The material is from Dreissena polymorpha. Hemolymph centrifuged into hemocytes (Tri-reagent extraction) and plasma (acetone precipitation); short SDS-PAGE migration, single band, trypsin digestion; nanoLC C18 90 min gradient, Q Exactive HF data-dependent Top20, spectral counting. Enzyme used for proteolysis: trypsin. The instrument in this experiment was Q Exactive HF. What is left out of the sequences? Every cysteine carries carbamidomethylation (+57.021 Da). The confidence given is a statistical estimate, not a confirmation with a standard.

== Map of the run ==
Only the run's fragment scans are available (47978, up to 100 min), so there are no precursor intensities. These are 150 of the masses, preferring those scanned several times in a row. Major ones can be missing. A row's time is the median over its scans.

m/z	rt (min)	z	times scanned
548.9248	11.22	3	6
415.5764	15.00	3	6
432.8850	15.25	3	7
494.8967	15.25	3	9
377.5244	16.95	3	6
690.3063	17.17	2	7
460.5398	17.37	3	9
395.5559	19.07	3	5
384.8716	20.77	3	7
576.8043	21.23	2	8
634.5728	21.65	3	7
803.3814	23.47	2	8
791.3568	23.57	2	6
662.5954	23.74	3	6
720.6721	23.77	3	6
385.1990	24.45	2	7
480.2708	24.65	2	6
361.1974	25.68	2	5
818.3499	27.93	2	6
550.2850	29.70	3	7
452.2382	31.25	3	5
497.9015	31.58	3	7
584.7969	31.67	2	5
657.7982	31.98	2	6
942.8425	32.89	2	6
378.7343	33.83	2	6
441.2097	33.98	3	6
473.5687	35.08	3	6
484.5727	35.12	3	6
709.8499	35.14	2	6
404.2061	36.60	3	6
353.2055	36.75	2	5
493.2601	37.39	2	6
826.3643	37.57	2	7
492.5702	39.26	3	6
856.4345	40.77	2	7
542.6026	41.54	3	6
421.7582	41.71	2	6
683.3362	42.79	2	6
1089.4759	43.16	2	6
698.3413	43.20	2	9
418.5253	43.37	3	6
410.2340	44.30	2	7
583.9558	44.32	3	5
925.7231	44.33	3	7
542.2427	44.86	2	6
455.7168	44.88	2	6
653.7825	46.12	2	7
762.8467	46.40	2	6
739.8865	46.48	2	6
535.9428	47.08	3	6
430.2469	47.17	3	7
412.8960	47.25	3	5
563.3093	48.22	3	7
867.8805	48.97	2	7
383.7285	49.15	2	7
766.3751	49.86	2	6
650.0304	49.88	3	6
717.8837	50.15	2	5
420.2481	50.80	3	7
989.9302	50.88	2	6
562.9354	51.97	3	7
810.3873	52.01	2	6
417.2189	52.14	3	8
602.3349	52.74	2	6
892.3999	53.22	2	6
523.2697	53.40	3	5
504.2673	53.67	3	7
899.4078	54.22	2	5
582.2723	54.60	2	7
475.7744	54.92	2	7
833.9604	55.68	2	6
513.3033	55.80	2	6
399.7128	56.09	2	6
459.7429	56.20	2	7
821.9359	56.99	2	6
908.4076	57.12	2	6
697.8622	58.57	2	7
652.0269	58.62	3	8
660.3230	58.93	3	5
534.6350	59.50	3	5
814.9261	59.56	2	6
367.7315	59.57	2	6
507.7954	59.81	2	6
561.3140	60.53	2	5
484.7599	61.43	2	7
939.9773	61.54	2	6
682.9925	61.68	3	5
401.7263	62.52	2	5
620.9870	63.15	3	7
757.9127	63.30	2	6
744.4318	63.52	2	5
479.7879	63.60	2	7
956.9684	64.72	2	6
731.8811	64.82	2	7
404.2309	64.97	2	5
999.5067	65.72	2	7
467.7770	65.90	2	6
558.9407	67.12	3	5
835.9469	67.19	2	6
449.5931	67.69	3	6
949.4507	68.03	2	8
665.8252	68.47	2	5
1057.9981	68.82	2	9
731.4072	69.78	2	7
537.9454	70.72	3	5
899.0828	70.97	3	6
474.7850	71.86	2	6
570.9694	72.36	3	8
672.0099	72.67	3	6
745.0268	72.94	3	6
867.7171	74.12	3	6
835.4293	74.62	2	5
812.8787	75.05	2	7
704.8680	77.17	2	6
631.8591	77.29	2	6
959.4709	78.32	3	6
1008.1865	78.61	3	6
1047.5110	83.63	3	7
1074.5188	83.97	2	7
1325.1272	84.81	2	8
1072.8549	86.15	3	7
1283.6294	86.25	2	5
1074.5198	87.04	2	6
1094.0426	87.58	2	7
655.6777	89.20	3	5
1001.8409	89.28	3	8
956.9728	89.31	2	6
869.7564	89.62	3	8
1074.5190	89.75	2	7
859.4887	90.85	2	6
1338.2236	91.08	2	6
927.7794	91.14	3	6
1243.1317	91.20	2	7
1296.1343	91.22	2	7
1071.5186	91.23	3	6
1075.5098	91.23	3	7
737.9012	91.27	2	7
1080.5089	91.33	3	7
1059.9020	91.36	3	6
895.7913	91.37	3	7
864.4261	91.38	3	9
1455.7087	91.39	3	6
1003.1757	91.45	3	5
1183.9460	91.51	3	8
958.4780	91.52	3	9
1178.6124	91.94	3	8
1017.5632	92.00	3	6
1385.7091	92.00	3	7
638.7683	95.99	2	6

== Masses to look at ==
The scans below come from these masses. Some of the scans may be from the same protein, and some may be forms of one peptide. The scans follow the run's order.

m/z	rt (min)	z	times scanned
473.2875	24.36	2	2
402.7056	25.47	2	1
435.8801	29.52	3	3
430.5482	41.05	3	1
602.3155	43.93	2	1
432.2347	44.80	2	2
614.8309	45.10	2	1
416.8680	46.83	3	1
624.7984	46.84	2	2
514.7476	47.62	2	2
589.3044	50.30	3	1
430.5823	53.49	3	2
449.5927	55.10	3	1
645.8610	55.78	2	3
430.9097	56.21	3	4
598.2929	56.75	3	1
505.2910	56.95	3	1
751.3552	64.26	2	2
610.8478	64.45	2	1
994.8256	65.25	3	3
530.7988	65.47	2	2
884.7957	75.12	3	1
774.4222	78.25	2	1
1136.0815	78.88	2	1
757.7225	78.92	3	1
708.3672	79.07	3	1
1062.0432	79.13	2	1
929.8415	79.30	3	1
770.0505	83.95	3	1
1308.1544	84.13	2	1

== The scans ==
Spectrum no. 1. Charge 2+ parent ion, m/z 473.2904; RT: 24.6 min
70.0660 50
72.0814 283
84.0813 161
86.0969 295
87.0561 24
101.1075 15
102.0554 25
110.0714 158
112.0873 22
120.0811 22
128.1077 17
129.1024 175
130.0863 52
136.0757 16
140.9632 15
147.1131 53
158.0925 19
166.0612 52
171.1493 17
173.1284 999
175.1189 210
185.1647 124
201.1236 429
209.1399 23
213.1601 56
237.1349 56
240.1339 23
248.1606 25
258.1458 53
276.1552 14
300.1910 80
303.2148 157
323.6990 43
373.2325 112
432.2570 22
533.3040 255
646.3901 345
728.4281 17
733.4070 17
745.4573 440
Potential peptides:
#1 SIVLTEKR (prob. 99%)
Explained peaks: 175.1189: y1 | 303.2148: y2 | 432.2570: y3 | 533.3040: y4 | 646.3901: y5 | 323.6990: y5^2 | 745.4573: y6 | 373.2325: y6^2 | 201.1236: b2 | 300.1910: b3 | 158.0925: y1-NH3 | 728.4281: y6-NH3 | 173.1284: a2 | 185.1647: internal IV-CO | 213.1601: internal IV | 240.1339: internal EK-H2O | 258.1458: internal EK | 72.0814: imm. V | 84.0813: imm. K-NH3 | 86.0969: imm. L/I | 101.1075: imm. K | 102.0554: imm. E | 112.0873: imm. R-NH3

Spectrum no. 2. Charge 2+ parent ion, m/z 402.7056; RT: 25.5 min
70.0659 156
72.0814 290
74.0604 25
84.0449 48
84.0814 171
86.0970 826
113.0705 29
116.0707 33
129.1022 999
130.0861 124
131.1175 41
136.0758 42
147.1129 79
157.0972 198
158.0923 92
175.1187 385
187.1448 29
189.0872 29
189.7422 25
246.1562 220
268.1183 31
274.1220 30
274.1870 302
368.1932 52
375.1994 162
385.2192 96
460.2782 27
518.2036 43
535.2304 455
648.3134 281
Potential peptides:
#1 GVLCEAR (prob. 99%)
Explained peaks: 175.1187: y1 | 246.1562: y2 | 375.1994: y3 | 535.2304: y4 | 268.1183: y4^2 | 648.3134: y5 | 157.0972: b2 | 158.0923: y1-NH3 | 518.2036: y4-NH3 | 129.1022: a2 | 274.1220: internal LC | 72.0814: imm. V | 84.0449: imm. E-H2O | 86.0970: imm. L/I

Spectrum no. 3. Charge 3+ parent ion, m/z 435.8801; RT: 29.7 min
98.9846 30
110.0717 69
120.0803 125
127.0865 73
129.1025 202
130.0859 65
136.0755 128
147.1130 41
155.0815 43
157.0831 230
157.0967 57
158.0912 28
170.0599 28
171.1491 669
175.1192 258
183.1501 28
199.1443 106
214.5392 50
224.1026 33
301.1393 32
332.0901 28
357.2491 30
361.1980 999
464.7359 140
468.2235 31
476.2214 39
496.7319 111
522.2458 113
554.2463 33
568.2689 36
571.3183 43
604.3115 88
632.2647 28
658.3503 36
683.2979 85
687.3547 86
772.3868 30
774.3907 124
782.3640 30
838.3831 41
Potential peptides:
#1 VVDGPSM[+15.9949]KDWR (prob. 99%)
Explained peaks: 175.1192: y1 | 361.1980: y2 | 476.2214: y3 | 604.3115: y4 | 838.3831: y6 | 468.2235: y7^2 | 496.7319: y8^2 | 554.2463: y9^2 | 199.1443: b2 | 158.0912: y1-NH3 | 687.3547: y5-CH4SO | 774.3907: y6-CH4SO | 464.7359: y8-CH4SO^2 | 522.2458: y9-CH4SO^2 | 171.1491: a2 | 127.0865: internal GP-CO | 155.0815: internal GP

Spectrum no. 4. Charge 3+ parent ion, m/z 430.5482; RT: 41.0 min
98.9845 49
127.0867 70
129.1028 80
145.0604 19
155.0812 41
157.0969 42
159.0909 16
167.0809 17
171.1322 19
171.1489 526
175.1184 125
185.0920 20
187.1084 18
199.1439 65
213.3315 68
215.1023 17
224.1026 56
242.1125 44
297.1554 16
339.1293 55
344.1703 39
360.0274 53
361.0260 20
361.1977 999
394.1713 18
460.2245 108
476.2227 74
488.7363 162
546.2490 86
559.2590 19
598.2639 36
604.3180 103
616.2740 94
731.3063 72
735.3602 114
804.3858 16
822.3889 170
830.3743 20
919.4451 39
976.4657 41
Compared with scan 3, this peptide measures about 16.00 Da lighter. Shared peaks include scan 3's b2, y1, y2, y3 and y4. Moved by the same mass, divided by the ion's charge: that scan's y6 to 822.3889, y7^2 to 460.2245, y8^2 to 488.7363, y9^2 to 546.2490.
Potential peptides:
#1 VVDGPSMKDWR (prob. 99%)
Explained peaks: 175.1184: y1 | 361.1977: y2 | 476.2227: y3 | 604.3180: y4 | 735.3602: y5 | 822.3889: y6 | 919.4451: y7 | 460.2245: y7^2 | 976.4657: y8 | 488.7363: y8^2 | 546.2490: y9^2 | 199.1439: b2 | 344.1703: y2-NH3 | 804.3858: y6-H2O | 171.1489: a2 | 127.0867: internal GP-CO | 155.0812: internal GP | 157.0969: internal PS-CO | 167.0809: internal PS-H2O | 185.0920: internal PS | 187.1084: internal VD-CO | 215.1023: internal VD | 224.1026: internal GPS-H2O | 242.1125: internal GPS | 159.0909: imm. W

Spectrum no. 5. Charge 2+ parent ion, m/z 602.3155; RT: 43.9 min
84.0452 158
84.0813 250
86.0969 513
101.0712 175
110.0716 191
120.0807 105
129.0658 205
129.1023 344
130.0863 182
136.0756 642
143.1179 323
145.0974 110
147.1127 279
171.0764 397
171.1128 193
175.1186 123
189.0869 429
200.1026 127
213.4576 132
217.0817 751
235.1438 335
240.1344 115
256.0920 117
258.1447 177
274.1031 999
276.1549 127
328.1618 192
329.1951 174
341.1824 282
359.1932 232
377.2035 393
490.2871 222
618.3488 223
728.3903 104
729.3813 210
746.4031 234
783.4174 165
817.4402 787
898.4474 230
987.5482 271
Potential peptides:
#1 TDGLAQQLTEK (prob. 99%)
Explained peaks: 147.1127: y1 | 276.1549: y2 | 377.2035: y3 | 490.2871: y4 | 618.3488: y5 | 746.4031: y6 | 817.4402: y7 | 987.5482: y9 | 217.0817: b2 | 274.1031: b3 | 129.1023: y1-H2O | 130.0863: y1-NH3 | 258.1447: y2-H2O | 359.1932: y3-H2O | 728.3903: y6-H2O | 729.3813: y6-NH3 | 256.0920: b3-H2O | 189.0869: a2 | 143.1179: internal GL-CO | 171.1128: internal GL | 200.1026: internal AQ | 328.1618: internal AQQ | 84.0452: imm. E-H2O | 84.0813: imm. K-NH3 | 86.0969: imm. L/I | 101.0712: imm. Q

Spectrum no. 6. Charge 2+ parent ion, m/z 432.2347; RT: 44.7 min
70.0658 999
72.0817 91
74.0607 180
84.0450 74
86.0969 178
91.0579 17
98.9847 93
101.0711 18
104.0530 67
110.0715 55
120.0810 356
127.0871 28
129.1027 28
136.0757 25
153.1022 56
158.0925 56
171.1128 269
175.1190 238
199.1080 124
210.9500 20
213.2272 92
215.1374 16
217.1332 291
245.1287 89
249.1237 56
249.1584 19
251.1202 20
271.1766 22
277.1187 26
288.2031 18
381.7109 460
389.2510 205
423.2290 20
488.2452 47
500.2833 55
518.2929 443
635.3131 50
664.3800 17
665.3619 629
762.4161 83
Potential peptides:
#1 TPFETLR (prob. 99%)
Explained peaks: 175.1190: y1 | 288.2031: y2 | 389.2510: y3 | 518.2929: y4 | 665.3619: y5 | 762.4161: y6 | 381.7109: y6^2 | 199.1080: b2 | 158.0925: y1-NH3 | 271.1766: y2-NH3 | 500.2833: y4-H2O | 74.0607: a1 | 171.1128: a2 | 423.2290: p-H2O^2 | 215.1374: internal TL | 217.1332: internal PF-CO | 245.1287: internal PF | 249.1237: internal FE-CO | 277.1187: internal FE | 70.0658: imm. P | 84.0450: imm. E-H2O | 86.0969: imm. L/I | 120.0810: imm. F

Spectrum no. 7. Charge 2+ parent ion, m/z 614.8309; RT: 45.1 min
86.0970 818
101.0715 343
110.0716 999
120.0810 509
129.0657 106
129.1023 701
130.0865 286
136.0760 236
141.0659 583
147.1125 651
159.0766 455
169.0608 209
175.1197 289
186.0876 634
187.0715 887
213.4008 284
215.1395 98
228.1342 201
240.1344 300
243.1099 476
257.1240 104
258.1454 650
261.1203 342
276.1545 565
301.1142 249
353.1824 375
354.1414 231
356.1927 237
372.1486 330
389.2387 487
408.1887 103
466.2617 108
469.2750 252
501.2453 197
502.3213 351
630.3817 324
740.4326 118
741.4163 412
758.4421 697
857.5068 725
Potential peptides:
#1 ADGQVQQLIEK (prob. 99%)
Explained peaks: 147.1125: y1 | 276.1545: y2 | 389.2387: y3 | 502.3213: y4 | 630.3817: y5 | 758.4421: y6 | 857.5068: y7 | 187.0715: b2 | 372.1486: b4 | 129.1023: y1-H2O | 130.0865: y1-NH3 | 258.1454: y2-H2O | 740.4326: y6-H2O | 741.4163: y6-NH3 | 169.0608: b2-H2O | 354.1414: b4-H2O | 159.0766: a2 | 186.0876: internal GQ | 228.1342: internal QV | 257.1240: internal QQ | 301.1142: internal DGQ | 356.1927: internal QVQ | 469.2750: internal VQQL | 86.0970: imm. L/I | 101.0715: imm. Q

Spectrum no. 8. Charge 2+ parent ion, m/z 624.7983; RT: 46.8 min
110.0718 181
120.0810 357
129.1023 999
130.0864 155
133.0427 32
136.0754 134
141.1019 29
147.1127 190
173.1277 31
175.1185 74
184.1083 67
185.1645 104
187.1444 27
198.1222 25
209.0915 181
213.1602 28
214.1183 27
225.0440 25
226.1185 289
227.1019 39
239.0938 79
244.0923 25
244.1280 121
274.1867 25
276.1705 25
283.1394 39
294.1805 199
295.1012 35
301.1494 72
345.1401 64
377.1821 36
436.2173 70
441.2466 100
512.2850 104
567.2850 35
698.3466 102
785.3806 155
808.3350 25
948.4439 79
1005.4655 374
Potential peptides:
#1 DKGYSGEAFFK (prob. 99%)
Explained peaks: 147.1127: y1 | 294.1805: y2 | 441.2466: y3 | 512.2850: y4 | 698.3466: y6 | 785.3806: y7 | 948.4439: y8 | 1005.4655: y9 | 567.2850: y10^2 | 244.1280: b2 | 301.1494: b3 | 129.1023: y1-H2O | 130.0864: y1-NH3 | 276.1705: y2-H2O | 226.1185: b2-H2O | 227.1019: b2-NH3 | 283.1394: b3-H2O | 345.1401: internal SGEA | 436.2173: internal KGYS | 120.0810: imm. F | 136.0754: imm. Y

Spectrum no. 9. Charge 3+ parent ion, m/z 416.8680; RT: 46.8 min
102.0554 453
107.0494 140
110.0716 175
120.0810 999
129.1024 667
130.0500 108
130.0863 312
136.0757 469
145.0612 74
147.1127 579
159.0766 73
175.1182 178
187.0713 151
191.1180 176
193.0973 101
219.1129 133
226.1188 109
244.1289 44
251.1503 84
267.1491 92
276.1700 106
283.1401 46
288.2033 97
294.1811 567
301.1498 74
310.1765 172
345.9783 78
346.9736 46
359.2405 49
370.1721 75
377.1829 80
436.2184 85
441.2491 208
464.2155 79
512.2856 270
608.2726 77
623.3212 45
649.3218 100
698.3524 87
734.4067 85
Same neutral mass as scan 8, in a different charge state and at about the same time. The peaks in common include scan 8's b2, b3, y1, y2, y3, y4 and y6.
Potential peptides:
#1 DKGYSGEAFFK (prob. 99%)
Explained peaks: 147.1127: y1 | 294.1811: y2 | 441.2491: y3 | 512.2856: y4 | 698.3524: y6 | 244.1289: b2 | 301.1498: b3 | 464.2155: b4 | 608.2726: b6 | 129.1024: y1-H2O | 130.0863: y1-NH3 | 276.1700: y2-H2O | 623.3212: y5-H2O | 226.1188: b2-H2O | 283.1401: b3-H2O | 436.2184: a4 | 145.0612: internal SG | 159.0766: internal GE-CO | 187.0713: internal GE | 191.1180: internal AF-CO | 219.1129: internal AF | 102.0554: imm. E | 120.0810: imm. F | 136.0757: imm. Y

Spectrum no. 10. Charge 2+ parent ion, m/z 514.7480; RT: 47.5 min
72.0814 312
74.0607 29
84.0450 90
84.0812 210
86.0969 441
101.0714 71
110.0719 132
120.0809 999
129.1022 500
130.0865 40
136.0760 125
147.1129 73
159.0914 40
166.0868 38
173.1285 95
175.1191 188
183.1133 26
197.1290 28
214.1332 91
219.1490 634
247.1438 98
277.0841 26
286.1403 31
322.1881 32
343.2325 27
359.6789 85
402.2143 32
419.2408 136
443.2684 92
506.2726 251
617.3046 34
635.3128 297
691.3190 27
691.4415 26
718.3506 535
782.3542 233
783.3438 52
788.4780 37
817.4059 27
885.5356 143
Potential peptides:
#1 FVM[+15.9949]ESPFR (prob. 99%)
Explained peaks: 175.1191: y1 | 322.1881: y2 | 419.2408: y3 | 506.2726: y4 | 635.3128: y5 | 782.3542: y6 | 247.1438: b2 | 402.2143: y3-NH3 | 617.3046: y5-H2O | 718.3506: y6-CH4SO | 219.1490: a2 | 277.0841: internal M[+15.9949]E | 72.0814: imm. V | 84.0450: imm. E-H2O | 120.0809: imm. F

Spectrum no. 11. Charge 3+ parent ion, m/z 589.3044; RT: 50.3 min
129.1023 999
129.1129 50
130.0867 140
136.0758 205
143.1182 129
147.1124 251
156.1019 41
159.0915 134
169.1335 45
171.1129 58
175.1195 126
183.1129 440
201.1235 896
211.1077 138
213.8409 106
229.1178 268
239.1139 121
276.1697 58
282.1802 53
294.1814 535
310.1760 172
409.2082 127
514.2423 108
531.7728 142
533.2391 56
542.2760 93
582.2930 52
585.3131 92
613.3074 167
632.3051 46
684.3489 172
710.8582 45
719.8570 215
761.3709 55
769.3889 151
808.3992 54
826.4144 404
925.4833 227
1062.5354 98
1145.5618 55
Potential peptides:
#1 EVVAGFTHVGTMKDFK (prob. 99%)
Explained peaks: 147.1124: y1 | 294.1814: y2 | 409.2082: y3 | 769.3889: y6 | 826.4144: y7 | 925.4833: y8 | 1062.5354: y9 | 531.7728: y9^2 | 582.2930: y10^2 | 684.3489: y12^2 | 719.8570: y13^2 | 229.1178: b2 | 129.1023: y1-H2O | 130.0867: y1-NH3 | 276.1697: y2-H2O | 808.3992: y7-H2O | 1145.5618: y10-H2O | 710.8582: y13-H2O^2 | 211.1077: b2-H2O | 310.1760: b3-H2O | 201.1235: a2 | 143.1182: internal VA-CO | 171.1129: internal VA | 239.1139: internal TH

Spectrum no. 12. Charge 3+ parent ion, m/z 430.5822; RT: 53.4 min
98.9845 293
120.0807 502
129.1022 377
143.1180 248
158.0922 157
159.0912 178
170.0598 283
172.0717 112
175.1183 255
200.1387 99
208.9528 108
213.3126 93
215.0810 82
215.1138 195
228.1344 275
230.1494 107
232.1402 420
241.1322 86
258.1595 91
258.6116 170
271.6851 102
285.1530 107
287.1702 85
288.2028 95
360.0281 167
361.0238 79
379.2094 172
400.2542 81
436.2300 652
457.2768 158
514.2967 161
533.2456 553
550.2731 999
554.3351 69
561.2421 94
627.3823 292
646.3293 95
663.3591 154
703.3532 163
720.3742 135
Potential peptides:
#1 TKINIGINGFGR (prob. 98%)
Explained peaks: 175.1183: y1 | 232.1402: y2 | 379.2094: y3 | 436.2300: y4 | 550.2731: y5 | 663.3591: y6 | 720.3742: y7 | 230.1494: b2 | 457.2768: b4 | 627.3823: b6 | 158.0922: y1-NH3 | 215.1138: y2-NH3 | 533.2456: y5-NH3 | 646.3293: y6-NH3 | 703.3532: y7-NH3 | 172.0717: internal NG | 200.1387: internal IN-CO | 228.1344: internal IN | 285.1530: internal NIG | 120.0807: imm. F

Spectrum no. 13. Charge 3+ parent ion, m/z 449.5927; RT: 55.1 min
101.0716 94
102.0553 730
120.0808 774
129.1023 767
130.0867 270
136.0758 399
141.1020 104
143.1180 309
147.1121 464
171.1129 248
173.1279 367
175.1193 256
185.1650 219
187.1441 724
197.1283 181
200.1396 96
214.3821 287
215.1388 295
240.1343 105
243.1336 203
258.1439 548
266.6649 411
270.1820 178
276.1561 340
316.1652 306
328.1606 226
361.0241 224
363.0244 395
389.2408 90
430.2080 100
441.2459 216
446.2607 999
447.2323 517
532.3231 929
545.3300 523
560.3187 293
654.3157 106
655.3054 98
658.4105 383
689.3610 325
Potential peptides: unidentified

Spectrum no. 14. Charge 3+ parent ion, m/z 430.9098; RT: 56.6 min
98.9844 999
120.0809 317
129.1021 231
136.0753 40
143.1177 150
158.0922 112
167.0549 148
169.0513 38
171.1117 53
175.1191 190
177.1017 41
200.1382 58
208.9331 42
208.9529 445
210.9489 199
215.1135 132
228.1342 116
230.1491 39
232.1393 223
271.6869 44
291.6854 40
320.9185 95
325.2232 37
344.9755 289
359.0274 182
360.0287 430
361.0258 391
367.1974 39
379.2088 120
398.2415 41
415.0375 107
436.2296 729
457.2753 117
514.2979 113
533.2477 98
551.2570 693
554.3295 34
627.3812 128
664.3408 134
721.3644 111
Against scan 12, the neutral mass is about 0.98 Da heavier. The peaks in common include scan 12's b2, b4, b6, y1, y2, y3 and y4. Moved by the same mass: scan 12's y5 to 551.2570, y6 to 664.3408, y7 to 721.3644.
Potential peptides:
#1 TKINIGIN[+0.9840]GFGR (prob. 99%)
Explained peaks: 175.1191: y1 | 232.1393: y2 | 379.2088: y3 | 436.2296: y4 | 551.2570: y5 | 664.3408: y6 | 721.3644: y7 | 230.1491: b2 | 457.2753: b4 | 627.3812: b6 | 158.0922: y1-NH3 | 215.1135: y2-NH3 | 325.2232: b3-H2O | 143.1177: internal IG-CO | 171.1117: internal IG | 200.1382: internal IN-CO | 228.1342: internal IN | 398.2415: internal INIG | 120.0809: imm. F

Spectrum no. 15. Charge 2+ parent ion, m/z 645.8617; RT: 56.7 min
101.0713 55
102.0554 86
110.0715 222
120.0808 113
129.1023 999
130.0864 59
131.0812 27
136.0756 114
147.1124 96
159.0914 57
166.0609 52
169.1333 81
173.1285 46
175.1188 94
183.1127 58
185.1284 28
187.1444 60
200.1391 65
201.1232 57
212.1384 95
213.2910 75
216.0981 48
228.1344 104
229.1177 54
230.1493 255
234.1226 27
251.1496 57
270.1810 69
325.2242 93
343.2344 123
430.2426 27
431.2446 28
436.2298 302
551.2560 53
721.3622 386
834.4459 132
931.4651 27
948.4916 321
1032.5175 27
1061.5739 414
Same neutral mass as scan 14, in a different charge state and at about the same time. Recurring here: scan 14's b2, y1, y4, y5 and y7.
Potential peptides:
#1 TKINIGIN[+0.9840]GFGR (prob. 99%)
Explained peaks: 175.1188: y1 | 436.2298: y4 | 551.2560: y5 | 721.3622: y7 | 834.4459: y8 | 948.4916: y9 | 1061.5739: y10 | 230.1493: b2 | 343.2344: b3 | 931.4651: y9-NH3 | 212.1384: b2-H2O | 325.2242: b3-H2O | 200.1391: internal IN-CO | 201.1232: internal IN[+0.9840]-CO | 228.1344: internal IN | 229.1177: internal IN[+0.9840] | 120.0808: imm. F

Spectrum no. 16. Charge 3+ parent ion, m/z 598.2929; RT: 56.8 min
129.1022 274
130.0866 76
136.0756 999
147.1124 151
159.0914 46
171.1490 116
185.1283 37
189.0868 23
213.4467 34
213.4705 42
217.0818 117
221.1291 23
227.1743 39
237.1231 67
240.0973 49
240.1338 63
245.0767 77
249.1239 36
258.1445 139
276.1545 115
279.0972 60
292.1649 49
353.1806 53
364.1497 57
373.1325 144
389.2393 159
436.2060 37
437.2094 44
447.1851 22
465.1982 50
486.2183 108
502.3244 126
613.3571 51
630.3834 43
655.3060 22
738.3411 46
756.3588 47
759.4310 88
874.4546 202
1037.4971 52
Potential peptides:
#1 YKSEFTYDEQLLEK (prob. 99%)
Explained peaks: 147.1124: y1 | 276.1545: y2 | 389.2393: y3 | 502.3244: y4 | 630.3834: y5 | 759.4310: y6 | 874.4546: y7 | 1037.4971: y8 | 292.1649: b2 | 655.3060: b5 | 756.3588: b6 | 129.1022: y1-H2O | 130.0866: y1-NH3 | 258.1445: y2-H2O | 613.3571: y5-NH3 | 738.3411: b6-H2O | 189.0868: internal SE-CO | 217.0818: internal SE | 221.1291: internal FT-CO | 227.1743: internal LL | 245.0767: internal DE | 249.1239: internal FT | 279.0972: internal YD | 364.1497: internal SEF | 373.1325: internal DEQ | 465.1982: internal SEFT | 486.2183: internal DEQL | 136.0756: imm. Y

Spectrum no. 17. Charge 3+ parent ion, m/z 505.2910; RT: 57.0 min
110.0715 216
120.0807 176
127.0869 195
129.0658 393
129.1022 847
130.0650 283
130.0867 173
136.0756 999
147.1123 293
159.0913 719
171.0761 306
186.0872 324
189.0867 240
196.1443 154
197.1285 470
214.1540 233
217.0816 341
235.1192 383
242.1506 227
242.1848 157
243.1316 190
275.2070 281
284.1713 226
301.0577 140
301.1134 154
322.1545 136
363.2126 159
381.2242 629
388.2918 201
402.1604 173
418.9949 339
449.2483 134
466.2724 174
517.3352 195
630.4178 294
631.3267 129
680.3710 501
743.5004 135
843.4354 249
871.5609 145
Potential peptides:
#1 TDGQLQQLLEKIK (prob. 99%)
Explained peaks: 147.1123: y1 | 388.2918: y3 | 517.3352: y4 | 630.4178: y5 | 743.5004: y6 | 871.5609: y7 | 217.0816: b2 | 402.1604: b4 | 129.1022: y1-H2O | 130.0867: y1-NH3 | 242.1848: y2-H2O | 189.0867: a2

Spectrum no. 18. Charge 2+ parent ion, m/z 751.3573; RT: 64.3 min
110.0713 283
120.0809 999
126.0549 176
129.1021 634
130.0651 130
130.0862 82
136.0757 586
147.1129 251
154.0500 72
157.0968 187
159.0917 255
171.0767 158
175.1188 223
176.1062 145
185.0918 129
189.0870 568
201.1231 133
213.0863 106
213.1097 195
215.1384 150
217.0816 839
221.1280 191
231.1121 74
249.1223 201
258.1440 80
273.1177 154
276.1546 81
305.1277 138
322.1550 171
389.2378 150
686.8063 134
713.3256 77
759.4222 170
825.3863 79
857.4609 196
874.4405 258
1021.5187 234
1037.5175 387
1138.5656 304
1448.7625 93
Relative to scan 16, this peptide measures about 291.16 Da lighter. Shared peaks include that scan's y1, y2, y3, y6, y7 and y8.
Potential peptides:
#1 SEFTYDEQLLEK (prob. 99%)
Explained peaks: 147.1129: y1 | 276.1546: y2 | 389.2378: y3 | 759.4222: y6 | 874.4405: y7 | 1037.5175: y8 | 1138.5656: y9 | 217.0816: b2 | 129.1021: y1-H2O | 130.0862: y1-NH3 | 258.1440: y2-H2O | 189.0870: a2 | 221.1280: internal FT-CO | 231.1121: internal FT-H2O | 249.1223: internal FT | 120.0809: imm. F | 136.0757: imm. Y

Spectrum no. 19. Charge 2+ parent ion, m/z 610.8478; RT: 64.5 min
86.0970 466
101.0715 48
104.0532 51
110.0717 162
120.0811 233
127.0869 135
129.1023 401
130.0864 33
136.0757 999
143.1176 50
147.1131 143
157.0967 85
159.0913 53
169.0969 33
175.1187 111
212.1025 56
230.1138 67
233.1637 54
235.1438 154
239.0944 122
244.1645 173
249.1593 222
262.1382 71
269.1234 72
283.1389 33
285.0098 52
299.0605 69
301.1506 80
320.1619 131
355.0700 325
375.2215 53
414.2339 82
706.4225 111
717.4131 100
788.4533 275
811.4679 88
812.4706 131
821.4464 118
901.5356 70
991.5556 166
Potential peptides:
#1 GVYIATQLIDK (prob. 99%)
Explained peaks: 147.1131: y1 | 262.1382: y2 | 375.2215: y3 | 717.4131: y6 | 788.4533: y7 | 901.5356: y8 | 157.0967: b2 | 320.1619: b3 | 130.0864: y1-NH3 | 129.1023: a2 | 212.1025: internal TQ-H2O | 230.1138: internal TQ | 283.1389: internal ATQ-H2O | 301.1506: internal ATQ | 414.2339: internal IATQ | 86.0970: imm. L/I | 101.0715: imm. Q | 136.0757: imm. Y

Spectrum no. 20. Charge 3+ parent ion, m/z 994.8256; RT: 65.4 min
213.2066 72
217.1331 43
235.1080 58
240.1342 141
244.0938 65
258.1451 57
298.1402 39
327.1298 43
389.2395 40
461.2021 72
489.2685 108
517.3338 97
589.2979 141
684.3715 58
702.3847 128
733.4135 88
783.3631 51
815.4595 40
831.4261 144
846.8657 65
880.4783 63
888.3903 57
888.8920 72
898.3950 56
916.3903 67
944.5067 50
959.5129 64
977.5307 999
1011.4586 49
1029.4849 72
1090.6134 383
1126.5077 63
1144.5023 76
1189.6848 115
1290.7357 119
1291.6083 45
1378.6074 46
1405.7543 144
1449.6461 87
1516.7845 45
Potential peptides: unassigned

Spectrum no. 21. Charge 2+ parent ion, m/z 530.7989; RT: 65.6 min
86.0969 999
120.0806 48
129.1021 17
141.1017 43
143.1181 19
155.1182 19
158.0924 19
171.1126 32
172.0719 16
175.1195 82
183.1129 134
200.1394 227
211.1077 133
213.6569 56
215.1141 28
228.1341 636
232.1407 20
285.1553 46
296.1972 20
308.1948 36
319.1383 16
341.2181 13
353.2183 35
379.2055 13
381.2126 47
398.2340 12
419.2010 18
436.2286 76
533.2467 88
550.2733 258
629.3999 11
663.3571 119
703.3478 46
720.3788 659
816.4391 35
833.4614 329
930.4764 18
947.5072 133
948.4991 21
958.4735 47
Relative to scan 12, the neutral mass is about 229.14 Da lighter. The peaks in common include scan 12's y1, y2, y3, y4, y5, y6 and y7. Shifted by that mass: scan 12's b4 to 228.1341 (b2 here).
Potential peptides:
#1 INIGINGFGR (prob. 99%)
Explained peaks: 175.1195: y1 | 232.1407: y2 | 379.2055: y3 | 436.2286: y4 | 550.2733: y5 | 663.3571: y6 | 720.3788: y7 | 833.4614: y8 | 947.5072: y9 | 228.1341: b2 | 341.2181: b3 | 158.0924: y1-NH3 | 215.1141: y2-NH3 | 419.2010: y4-NH3 | 533.2467: y5-NH3 | 703.3478: y7-NH3 | 816.4391: y8-NH3 | 930.4764: y9-NH3 | 211.1077: b2-NH3 | 381.2126: b4-NH3 | 200.1394: a2 | 143.1181: internal IG-CO | 171.1126: internal IG | 172.0719: internal NG | 285.1553: internal NIG | 319.1383: internal NGF | 86.0969: imm. L/I | 120.0806: imm. F

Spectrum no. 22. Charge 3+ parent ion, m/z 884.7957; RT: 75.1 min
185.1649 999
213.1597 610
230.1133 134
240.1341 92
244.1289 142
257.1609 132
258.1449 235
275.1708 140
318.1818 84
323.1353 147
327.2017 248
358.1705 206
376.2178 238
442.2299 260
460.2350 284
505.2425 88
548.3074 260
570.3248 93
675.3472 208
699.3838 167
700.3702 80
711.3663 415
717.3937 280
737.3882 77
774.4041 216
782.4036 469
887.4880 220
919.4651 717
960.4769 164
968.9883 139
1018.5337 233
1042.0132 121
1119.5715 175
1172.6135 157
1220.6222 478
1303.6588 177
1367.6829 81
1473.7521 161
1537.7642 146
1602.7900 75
Potential peptides:
#1 VINDKFGIVEGLM[+15.9949]TTVHAYTATQK (prob. 99%)
Explained peaks: 275.1708: y2 | 376.2178: y3 | 548.3074: y5 | 711.3663: y6 | 782.4036: y7 | 919.4651: y8 | 460.2350: y8^2 | 1018.5337: y9 | 1119.5715: y10 | 1220.6222: y11 | 1537.7642: y14 | 213.1597: b2 | 327.2017: b3 | 442.2299: b4 | 570.3248: b5 | 717.3937: b6 | 774.4041: b7 | 887.4880: b8 | 1172.6135: b11 | 257.1609: y2-H2O | 258.1449: y2-NH3 | 1303.6588: y12-CH4SO | 699.3838: b6-H2O | 700.3702: b6-NH3 | 185.1649: a2 | 230.1133: internal TQ | 244.1289: internal DK | 318.1818: internal FGI | 358.1705: internal NDK | 505.2425: internal NDKF

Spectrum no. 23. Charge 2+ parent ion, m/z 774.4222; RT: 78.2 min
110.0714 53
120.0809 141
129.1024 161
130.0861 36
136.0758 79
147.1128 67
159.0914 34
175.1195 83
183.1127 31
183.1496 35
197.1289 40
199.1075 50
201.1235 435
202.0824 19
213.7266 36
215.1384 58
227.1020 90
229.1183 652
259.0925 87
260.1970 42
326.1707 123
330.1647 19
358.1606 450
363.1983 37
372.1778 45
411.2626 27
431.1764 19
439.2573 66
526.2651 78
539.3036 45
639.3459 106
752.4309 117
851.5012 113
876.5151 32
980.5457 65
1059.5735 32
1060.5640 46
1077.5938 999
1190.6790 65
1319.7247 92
Potential peptides:
#1 VEELPEVLIYSTR (prob. 99%)
Explained peaks: 175.1195: y1 | 363.1983: y3 | 526.2651: y4 | 639.3459: y5 | 752.4309: y6 | 851.5012: y7 | 980.5457: y8 | 1077.5938: y9 | 539.3036: y9^2 | 1190.6790: y10 | 1319.7247: y11 | 229.1183: b2 | 358.1606: b3 | 1059.5735: y9-H2O | 1060.5640: y9-NH3 | 201.1235: a2 | 330.1647: a3 | 199.1075: internal PE-CO | 227.1020: internal PE | 259.0925: internal EE | 326.1707: internal PEV | 372.1778: internal EEL | 439.2573: internal LPEV | 136.0758: imm. Y

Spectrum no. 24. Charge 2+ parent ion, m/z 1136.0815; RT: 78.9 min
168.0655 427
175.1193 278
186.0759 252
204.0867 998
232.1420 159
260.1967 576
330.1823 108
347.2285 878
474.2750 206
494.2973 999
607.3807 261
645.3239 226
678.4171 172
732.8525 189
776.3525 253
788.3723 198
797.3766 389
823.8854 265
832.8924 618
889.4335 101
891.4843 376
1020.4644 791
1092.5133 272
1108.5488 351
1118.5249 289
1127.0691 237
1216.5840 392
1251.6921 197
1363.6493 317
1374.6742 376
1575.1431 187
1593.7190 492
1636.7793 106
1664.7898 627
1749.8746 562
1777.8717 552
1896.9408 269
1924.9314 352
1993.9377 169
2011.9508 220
Potential peptides:
#1 ITCDCITRPVFTEAIFSLK (prob. 99%)
Explained peaks: 260.1967: y2 | 347.2285: y3 | 494.2973: y4 | 607.3807: y5 | 678.4171: y6 | 1251.6921: y11 | 891.4843: y15^2 | 1020.4644: b8 | 1216.5840: b10 | 1363.6493: b11 | 732.8525: b12^2 | 797.3766: b13^2 | 1664.7898: b14 | 832.8924: b14^2 | 1777.8717: b15 | 889.4335: b15^2 | 1924.9314: b16 | 2011.9508: b17 | 788.3723: b13-H2O^2 | 823.8854: b14-H2O^2 | 1993.9377: b17-H2O | 1636.7793: a14 | 1749.8746: a15 | 1896.9408: a16 | 1127.0691: p-H2O^2 | 645.3239: internal PVFTEA

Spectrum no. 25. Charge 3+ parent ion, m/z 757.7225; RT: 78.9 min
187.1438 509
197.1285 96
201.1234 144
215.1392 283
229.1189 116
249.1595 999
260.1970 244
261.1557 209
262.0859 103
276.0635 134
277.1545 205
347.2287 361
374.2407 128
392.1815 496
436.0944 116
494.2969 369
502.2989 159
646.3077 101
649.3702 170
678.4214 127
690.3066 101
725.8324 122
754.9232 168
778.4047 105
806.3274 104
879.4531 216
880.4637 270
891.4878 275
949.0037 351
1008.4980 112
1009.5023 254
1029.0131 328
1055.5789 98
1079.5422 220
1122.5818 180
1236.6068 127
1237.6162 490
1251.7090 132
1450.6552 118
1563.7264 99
Same neutral mass as scan 24, at another charge and at about the same time. The peaks in common include scan 24's y2, y3, y4, y6, y11 and y15^2.
Potential peptides:
#1 ITCDCITRPVFTEAIFSLK (prob. 99%)
Explained peaks: 260.1970: y2 | 347.2287: y3 | 494.2969: y4 | 678.4214: y6 | 1055.5789: y9 | 1251.7090: y11 | 754.9232: y13^2 | 891.4878: y15^2 | 949.0037: y16^2 | 1029.0131: y17^2 | 1079.5422: y18^2 | 215.1392: b2 | 197.1285: b2-H2O | 187.1438: a2 | 436.0944: internal CDC

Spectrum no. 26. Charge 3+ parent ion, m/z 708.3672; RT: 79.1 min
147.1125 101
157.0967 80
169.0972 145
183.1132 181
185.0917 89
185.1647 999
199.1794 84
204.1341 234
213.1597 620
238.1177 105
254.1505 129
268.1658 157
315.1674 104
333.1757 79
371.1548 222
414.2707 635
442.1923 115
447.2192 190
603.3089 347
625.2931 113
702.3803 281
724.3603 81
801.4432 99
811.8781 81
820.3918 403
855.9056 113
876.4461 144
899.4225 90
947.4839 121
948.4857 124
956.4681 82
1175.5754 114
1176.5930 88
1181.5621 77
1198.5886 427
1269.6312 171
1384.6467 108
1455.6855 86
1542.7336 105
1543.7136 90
Potential peptides: no reliable match

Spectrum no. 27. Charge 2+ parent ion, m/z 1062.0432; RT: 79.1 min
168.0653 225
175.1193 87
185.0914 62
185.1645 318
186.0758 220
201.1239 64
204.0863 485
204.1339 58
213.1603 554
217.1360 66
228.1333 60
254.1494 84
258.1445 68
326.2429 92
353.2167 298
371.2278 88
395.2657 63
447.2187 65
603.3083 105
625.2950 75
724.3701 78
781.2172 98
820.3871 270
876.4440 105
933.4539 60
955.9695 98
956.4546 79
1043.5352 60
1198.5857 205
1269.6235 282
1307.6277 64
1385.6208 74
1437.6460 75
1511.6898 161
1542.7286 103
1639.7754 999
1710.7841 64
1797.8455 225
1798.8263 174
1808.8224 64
Potential peptides:
#1 VIISAPSADAPMFVVGVNEGK + a sodium ion in place of a proton (+21.982 Da) (site open) (prob. 90%)
Explained peaks: 204.1339: y2 | 625.2950: y6 | 724.3701: y7 | 1198.5857: y11 | 1269.6235: y12 | 1542.7286: y15 | 1639.7754: y16 | 820.3871: y16^2 | 1710.7841: y17 | 1797.8455: y18 | 955.9695: y19^2 | 213.1603: b2 | 326.2429: b3 | 395.2657: b4-H2O | 185.1645: a2 | 185.0914: internal PS | 201.1239: internal IS

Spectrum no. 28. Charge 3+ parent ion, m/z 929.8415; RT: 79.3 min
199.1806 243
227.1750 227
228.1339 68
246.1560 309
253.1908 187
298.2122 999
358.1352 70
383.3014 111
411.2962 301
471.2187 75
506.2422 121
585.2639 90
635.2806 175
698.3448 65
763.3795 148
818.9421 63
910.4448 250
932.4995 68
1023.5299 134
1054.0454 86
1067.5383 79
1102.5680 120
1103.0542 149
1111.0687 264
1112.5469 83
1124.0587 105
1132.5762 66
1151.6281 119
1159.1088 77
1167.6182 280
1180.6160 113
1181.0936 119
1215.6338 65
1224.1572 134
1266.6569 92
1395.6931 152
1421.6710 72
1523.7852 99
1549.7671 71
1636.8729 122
Potential peptides: no reliable match

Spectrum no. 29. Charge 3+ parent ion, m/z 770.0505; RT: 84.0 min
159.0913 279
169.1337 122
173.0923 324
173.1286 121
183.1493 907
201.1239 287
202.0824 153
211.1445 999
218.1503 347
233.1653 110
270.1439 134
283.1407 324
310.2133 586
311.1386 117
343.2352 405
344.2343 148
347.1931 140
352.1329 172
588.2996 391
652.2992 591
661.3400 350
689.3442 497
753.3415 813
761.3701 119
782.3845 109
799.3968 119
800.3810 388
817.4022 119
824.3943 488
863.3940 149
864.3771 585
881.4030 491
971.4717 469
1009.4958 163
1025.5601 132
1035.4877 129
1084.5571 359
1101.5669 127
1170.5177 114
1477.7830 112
Potential peptides: not identified

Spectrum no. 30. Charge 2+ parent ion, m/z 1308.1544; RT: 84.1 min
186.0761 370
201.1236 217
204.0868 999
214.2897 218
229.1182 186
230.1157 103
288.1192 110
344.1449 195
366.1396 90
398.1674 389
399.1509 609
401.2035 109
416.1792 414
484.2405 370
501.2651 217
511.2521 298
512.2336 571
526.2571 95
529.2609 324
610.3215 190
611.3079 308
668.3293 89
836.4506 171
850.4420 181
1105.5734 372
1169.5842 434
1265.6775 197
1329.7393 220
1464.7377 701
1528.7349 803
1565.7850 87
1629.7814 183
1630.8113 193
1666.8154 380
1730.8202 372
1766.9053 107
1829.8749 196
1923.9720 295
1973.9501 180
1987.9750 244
Potential peptides:
#1 QTADIVGTVTTPFDGFETM[+15.9949]TLNLK (prob. 90%)
Explained peaks: 836.4506: y7 | 1169.5842: y10 | 1528.7349: y13 | 1629.7814: y14 | 1730.8202: y15 | 1829.8749: y16 | 1987.9750: y18 | 230.1157: b2 | 416.1792: b4 | 529.2609: b5 | 1464.7377: y13-CH4SO | 1565.7850: y14-CH4SO | 1923.9720: y18-CH4SO | 398.1674: b4-H2O | 399.1509: b4-NH3 | 511.2521: b5-H2O | 512.2336: b5-NH3 | 610.3215: b6-H2O | 611.3079: b6-NH3 | 668.3293: b7-NH3 | 501.2651: a5 | 201.1236: internal TV | 229.1182: internal DI | 288.1192: internal TAD | 401.2035: internal TADI

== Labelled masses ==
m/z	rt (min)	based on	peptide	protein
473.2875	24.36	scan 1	SIVLTEKR	Uncharacterized protein (A0A9D4HGB3)
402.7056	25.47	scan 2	GVLCEAR	C-type lectin domain-containing protein (A0A9D4GEB7)
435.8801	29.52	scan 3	VVDGPSM[+15.9949]KDWR	Glyceraldehyde-3-phosphate dehydrogenase (A0A9D4GTI0)
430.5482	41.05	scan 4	VVDGPSMKDWR	Glyceraldehyde-3-phosphate dehydrogenase (A0A9D4GTI0)
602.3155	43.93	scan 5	TDGLAQQLTEK	C-type lectin domain-containing protein (A0A9D4GEB7)
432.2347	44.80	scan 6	TPFETLR	Uncharacterized protein (A0A9D4HGB3)
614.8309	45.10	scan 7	ADGQVQQLIEK	a variant or close relative of C-type lectin domain-containing protein (A0A9D4GEB7)
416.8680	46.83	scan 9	DKGYSGEAFFK	Uncharacterized protein (A0A9D4HGB3)
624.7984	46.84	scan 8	DKGYSGEAFFK	Uncharacterized protein (A0A9D4HGB3)
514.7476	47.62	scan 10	FVM[+15.9949]ESPFR	Uncharacterized protein (A0A9D4HGB3)
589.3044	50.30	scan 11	EVVAGFTHVGTMKDFK	Uncharacterized protein (A0A9D4HGB3)
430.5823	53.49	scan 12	TKINIGINGFGR	Glyceraldehyde-3-phosphate dehydrogenase (A0A9D4GTI0)
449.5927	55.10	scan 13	unassigned	-
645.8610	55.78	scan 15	TKINIGIN[+0.9840]GFGR	Glyceraldehyde-3-phosphate dehydrogenase (A0A9D4GTI0)
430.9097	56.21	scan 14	TKINIGIN[+0.9840]GFGR	Glyceraldehyde-3-phosphate dehydrogenase (A0A9D4GTI0)
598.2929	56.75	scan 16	YKSEFTYDEQLLEK	a variant or close relative of C-type lectin domain-containing protein (A0A9D4GEB7)
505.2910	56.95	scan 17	TDGQLQQLLEKIK	a variant or close relative of C-type lectin domain-containing protein (A0A9D4GEB7)
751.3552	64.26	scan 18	SEFTYDEQLLEK	C-type lectin domain-containing protein (A0A9D4GEB7)
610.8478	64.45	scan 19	GVYIATQLIDK	Sortilin-related receptor (A0A9D4RJF5)
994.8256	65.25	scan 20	unassigned	-
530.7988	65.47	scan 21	INIGINGFGR	Glyceraldehyde-3-phosphate dehydrogenase (A0A9D4GTI0)
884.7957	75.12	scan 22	VINDKFGIVEGLM[+15.9949]TTVHAYTATQK	Glyceraldehyde-3-phosphate dehydrogenase (A0A9D4GTI0)
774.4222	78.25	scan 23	VEELPEVLIYSTR	Sortilin-related receptor (A0A9D4RJF5)
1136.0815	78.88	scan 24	ITCDCITRPVFTEAIFSLK	Uncharacterized protein (A0A9D4HGB3)
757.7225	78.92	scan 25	ITCDCITRPVFTEAIFSLK	Uncharacterized protein (A0A9D4HGB3)
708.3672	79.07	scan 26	unassigned	-
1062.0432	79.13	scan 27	VIISAPSADAPMFVVGVNEGK plus a sodium ion in place of a proton (+21.982 Da), site not determined	Glyceraldehyde-3-phosphate dehydrogenase (A0A9D4GTI0)
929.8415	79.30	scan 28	unassigned	-
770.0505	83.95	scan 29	unassigned	-
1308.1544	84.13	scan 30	QTADIVGTVTTPFDGFETM[+15.9949]TLNLK	Uncharacterized protein (A0A9D4HGB3)

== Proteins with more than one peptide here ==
- Scans 1, 6, 8, 9, 10, 11, 24, 25 and 30: 7 peptides of Uncharacterized protein (DPMN_105037, A0A9D4HGB3). These scans cover residues 123-133, 323-346, 391-397, 631-638, 800-815, 820-838 and 845-852 of its 857 residues.
- Scans 2, 5, 7, 16, 17 and 18: 6 peptides of C-type lectin domain-containing protein (DPMN_142366, A0A9D4GEB7) or of its close relatives.
- Scans 3, 4, 12, 14, 15, 21, 22 and 27: 5 peptides of Glyceraldehyde-3-phosphate dehydrogenase (DPMN_123012, A0A9D4GTI0). These scans cover residues 2-13, 119-139 and 163-197 of its 337 residues.
- Scans 19 and 23: 2 peptides of Sortilin-related receptor (DPMN_031557, A0A9D4RJF5). These scans cover residues 415-425 and 754-766 of its 1642 residues.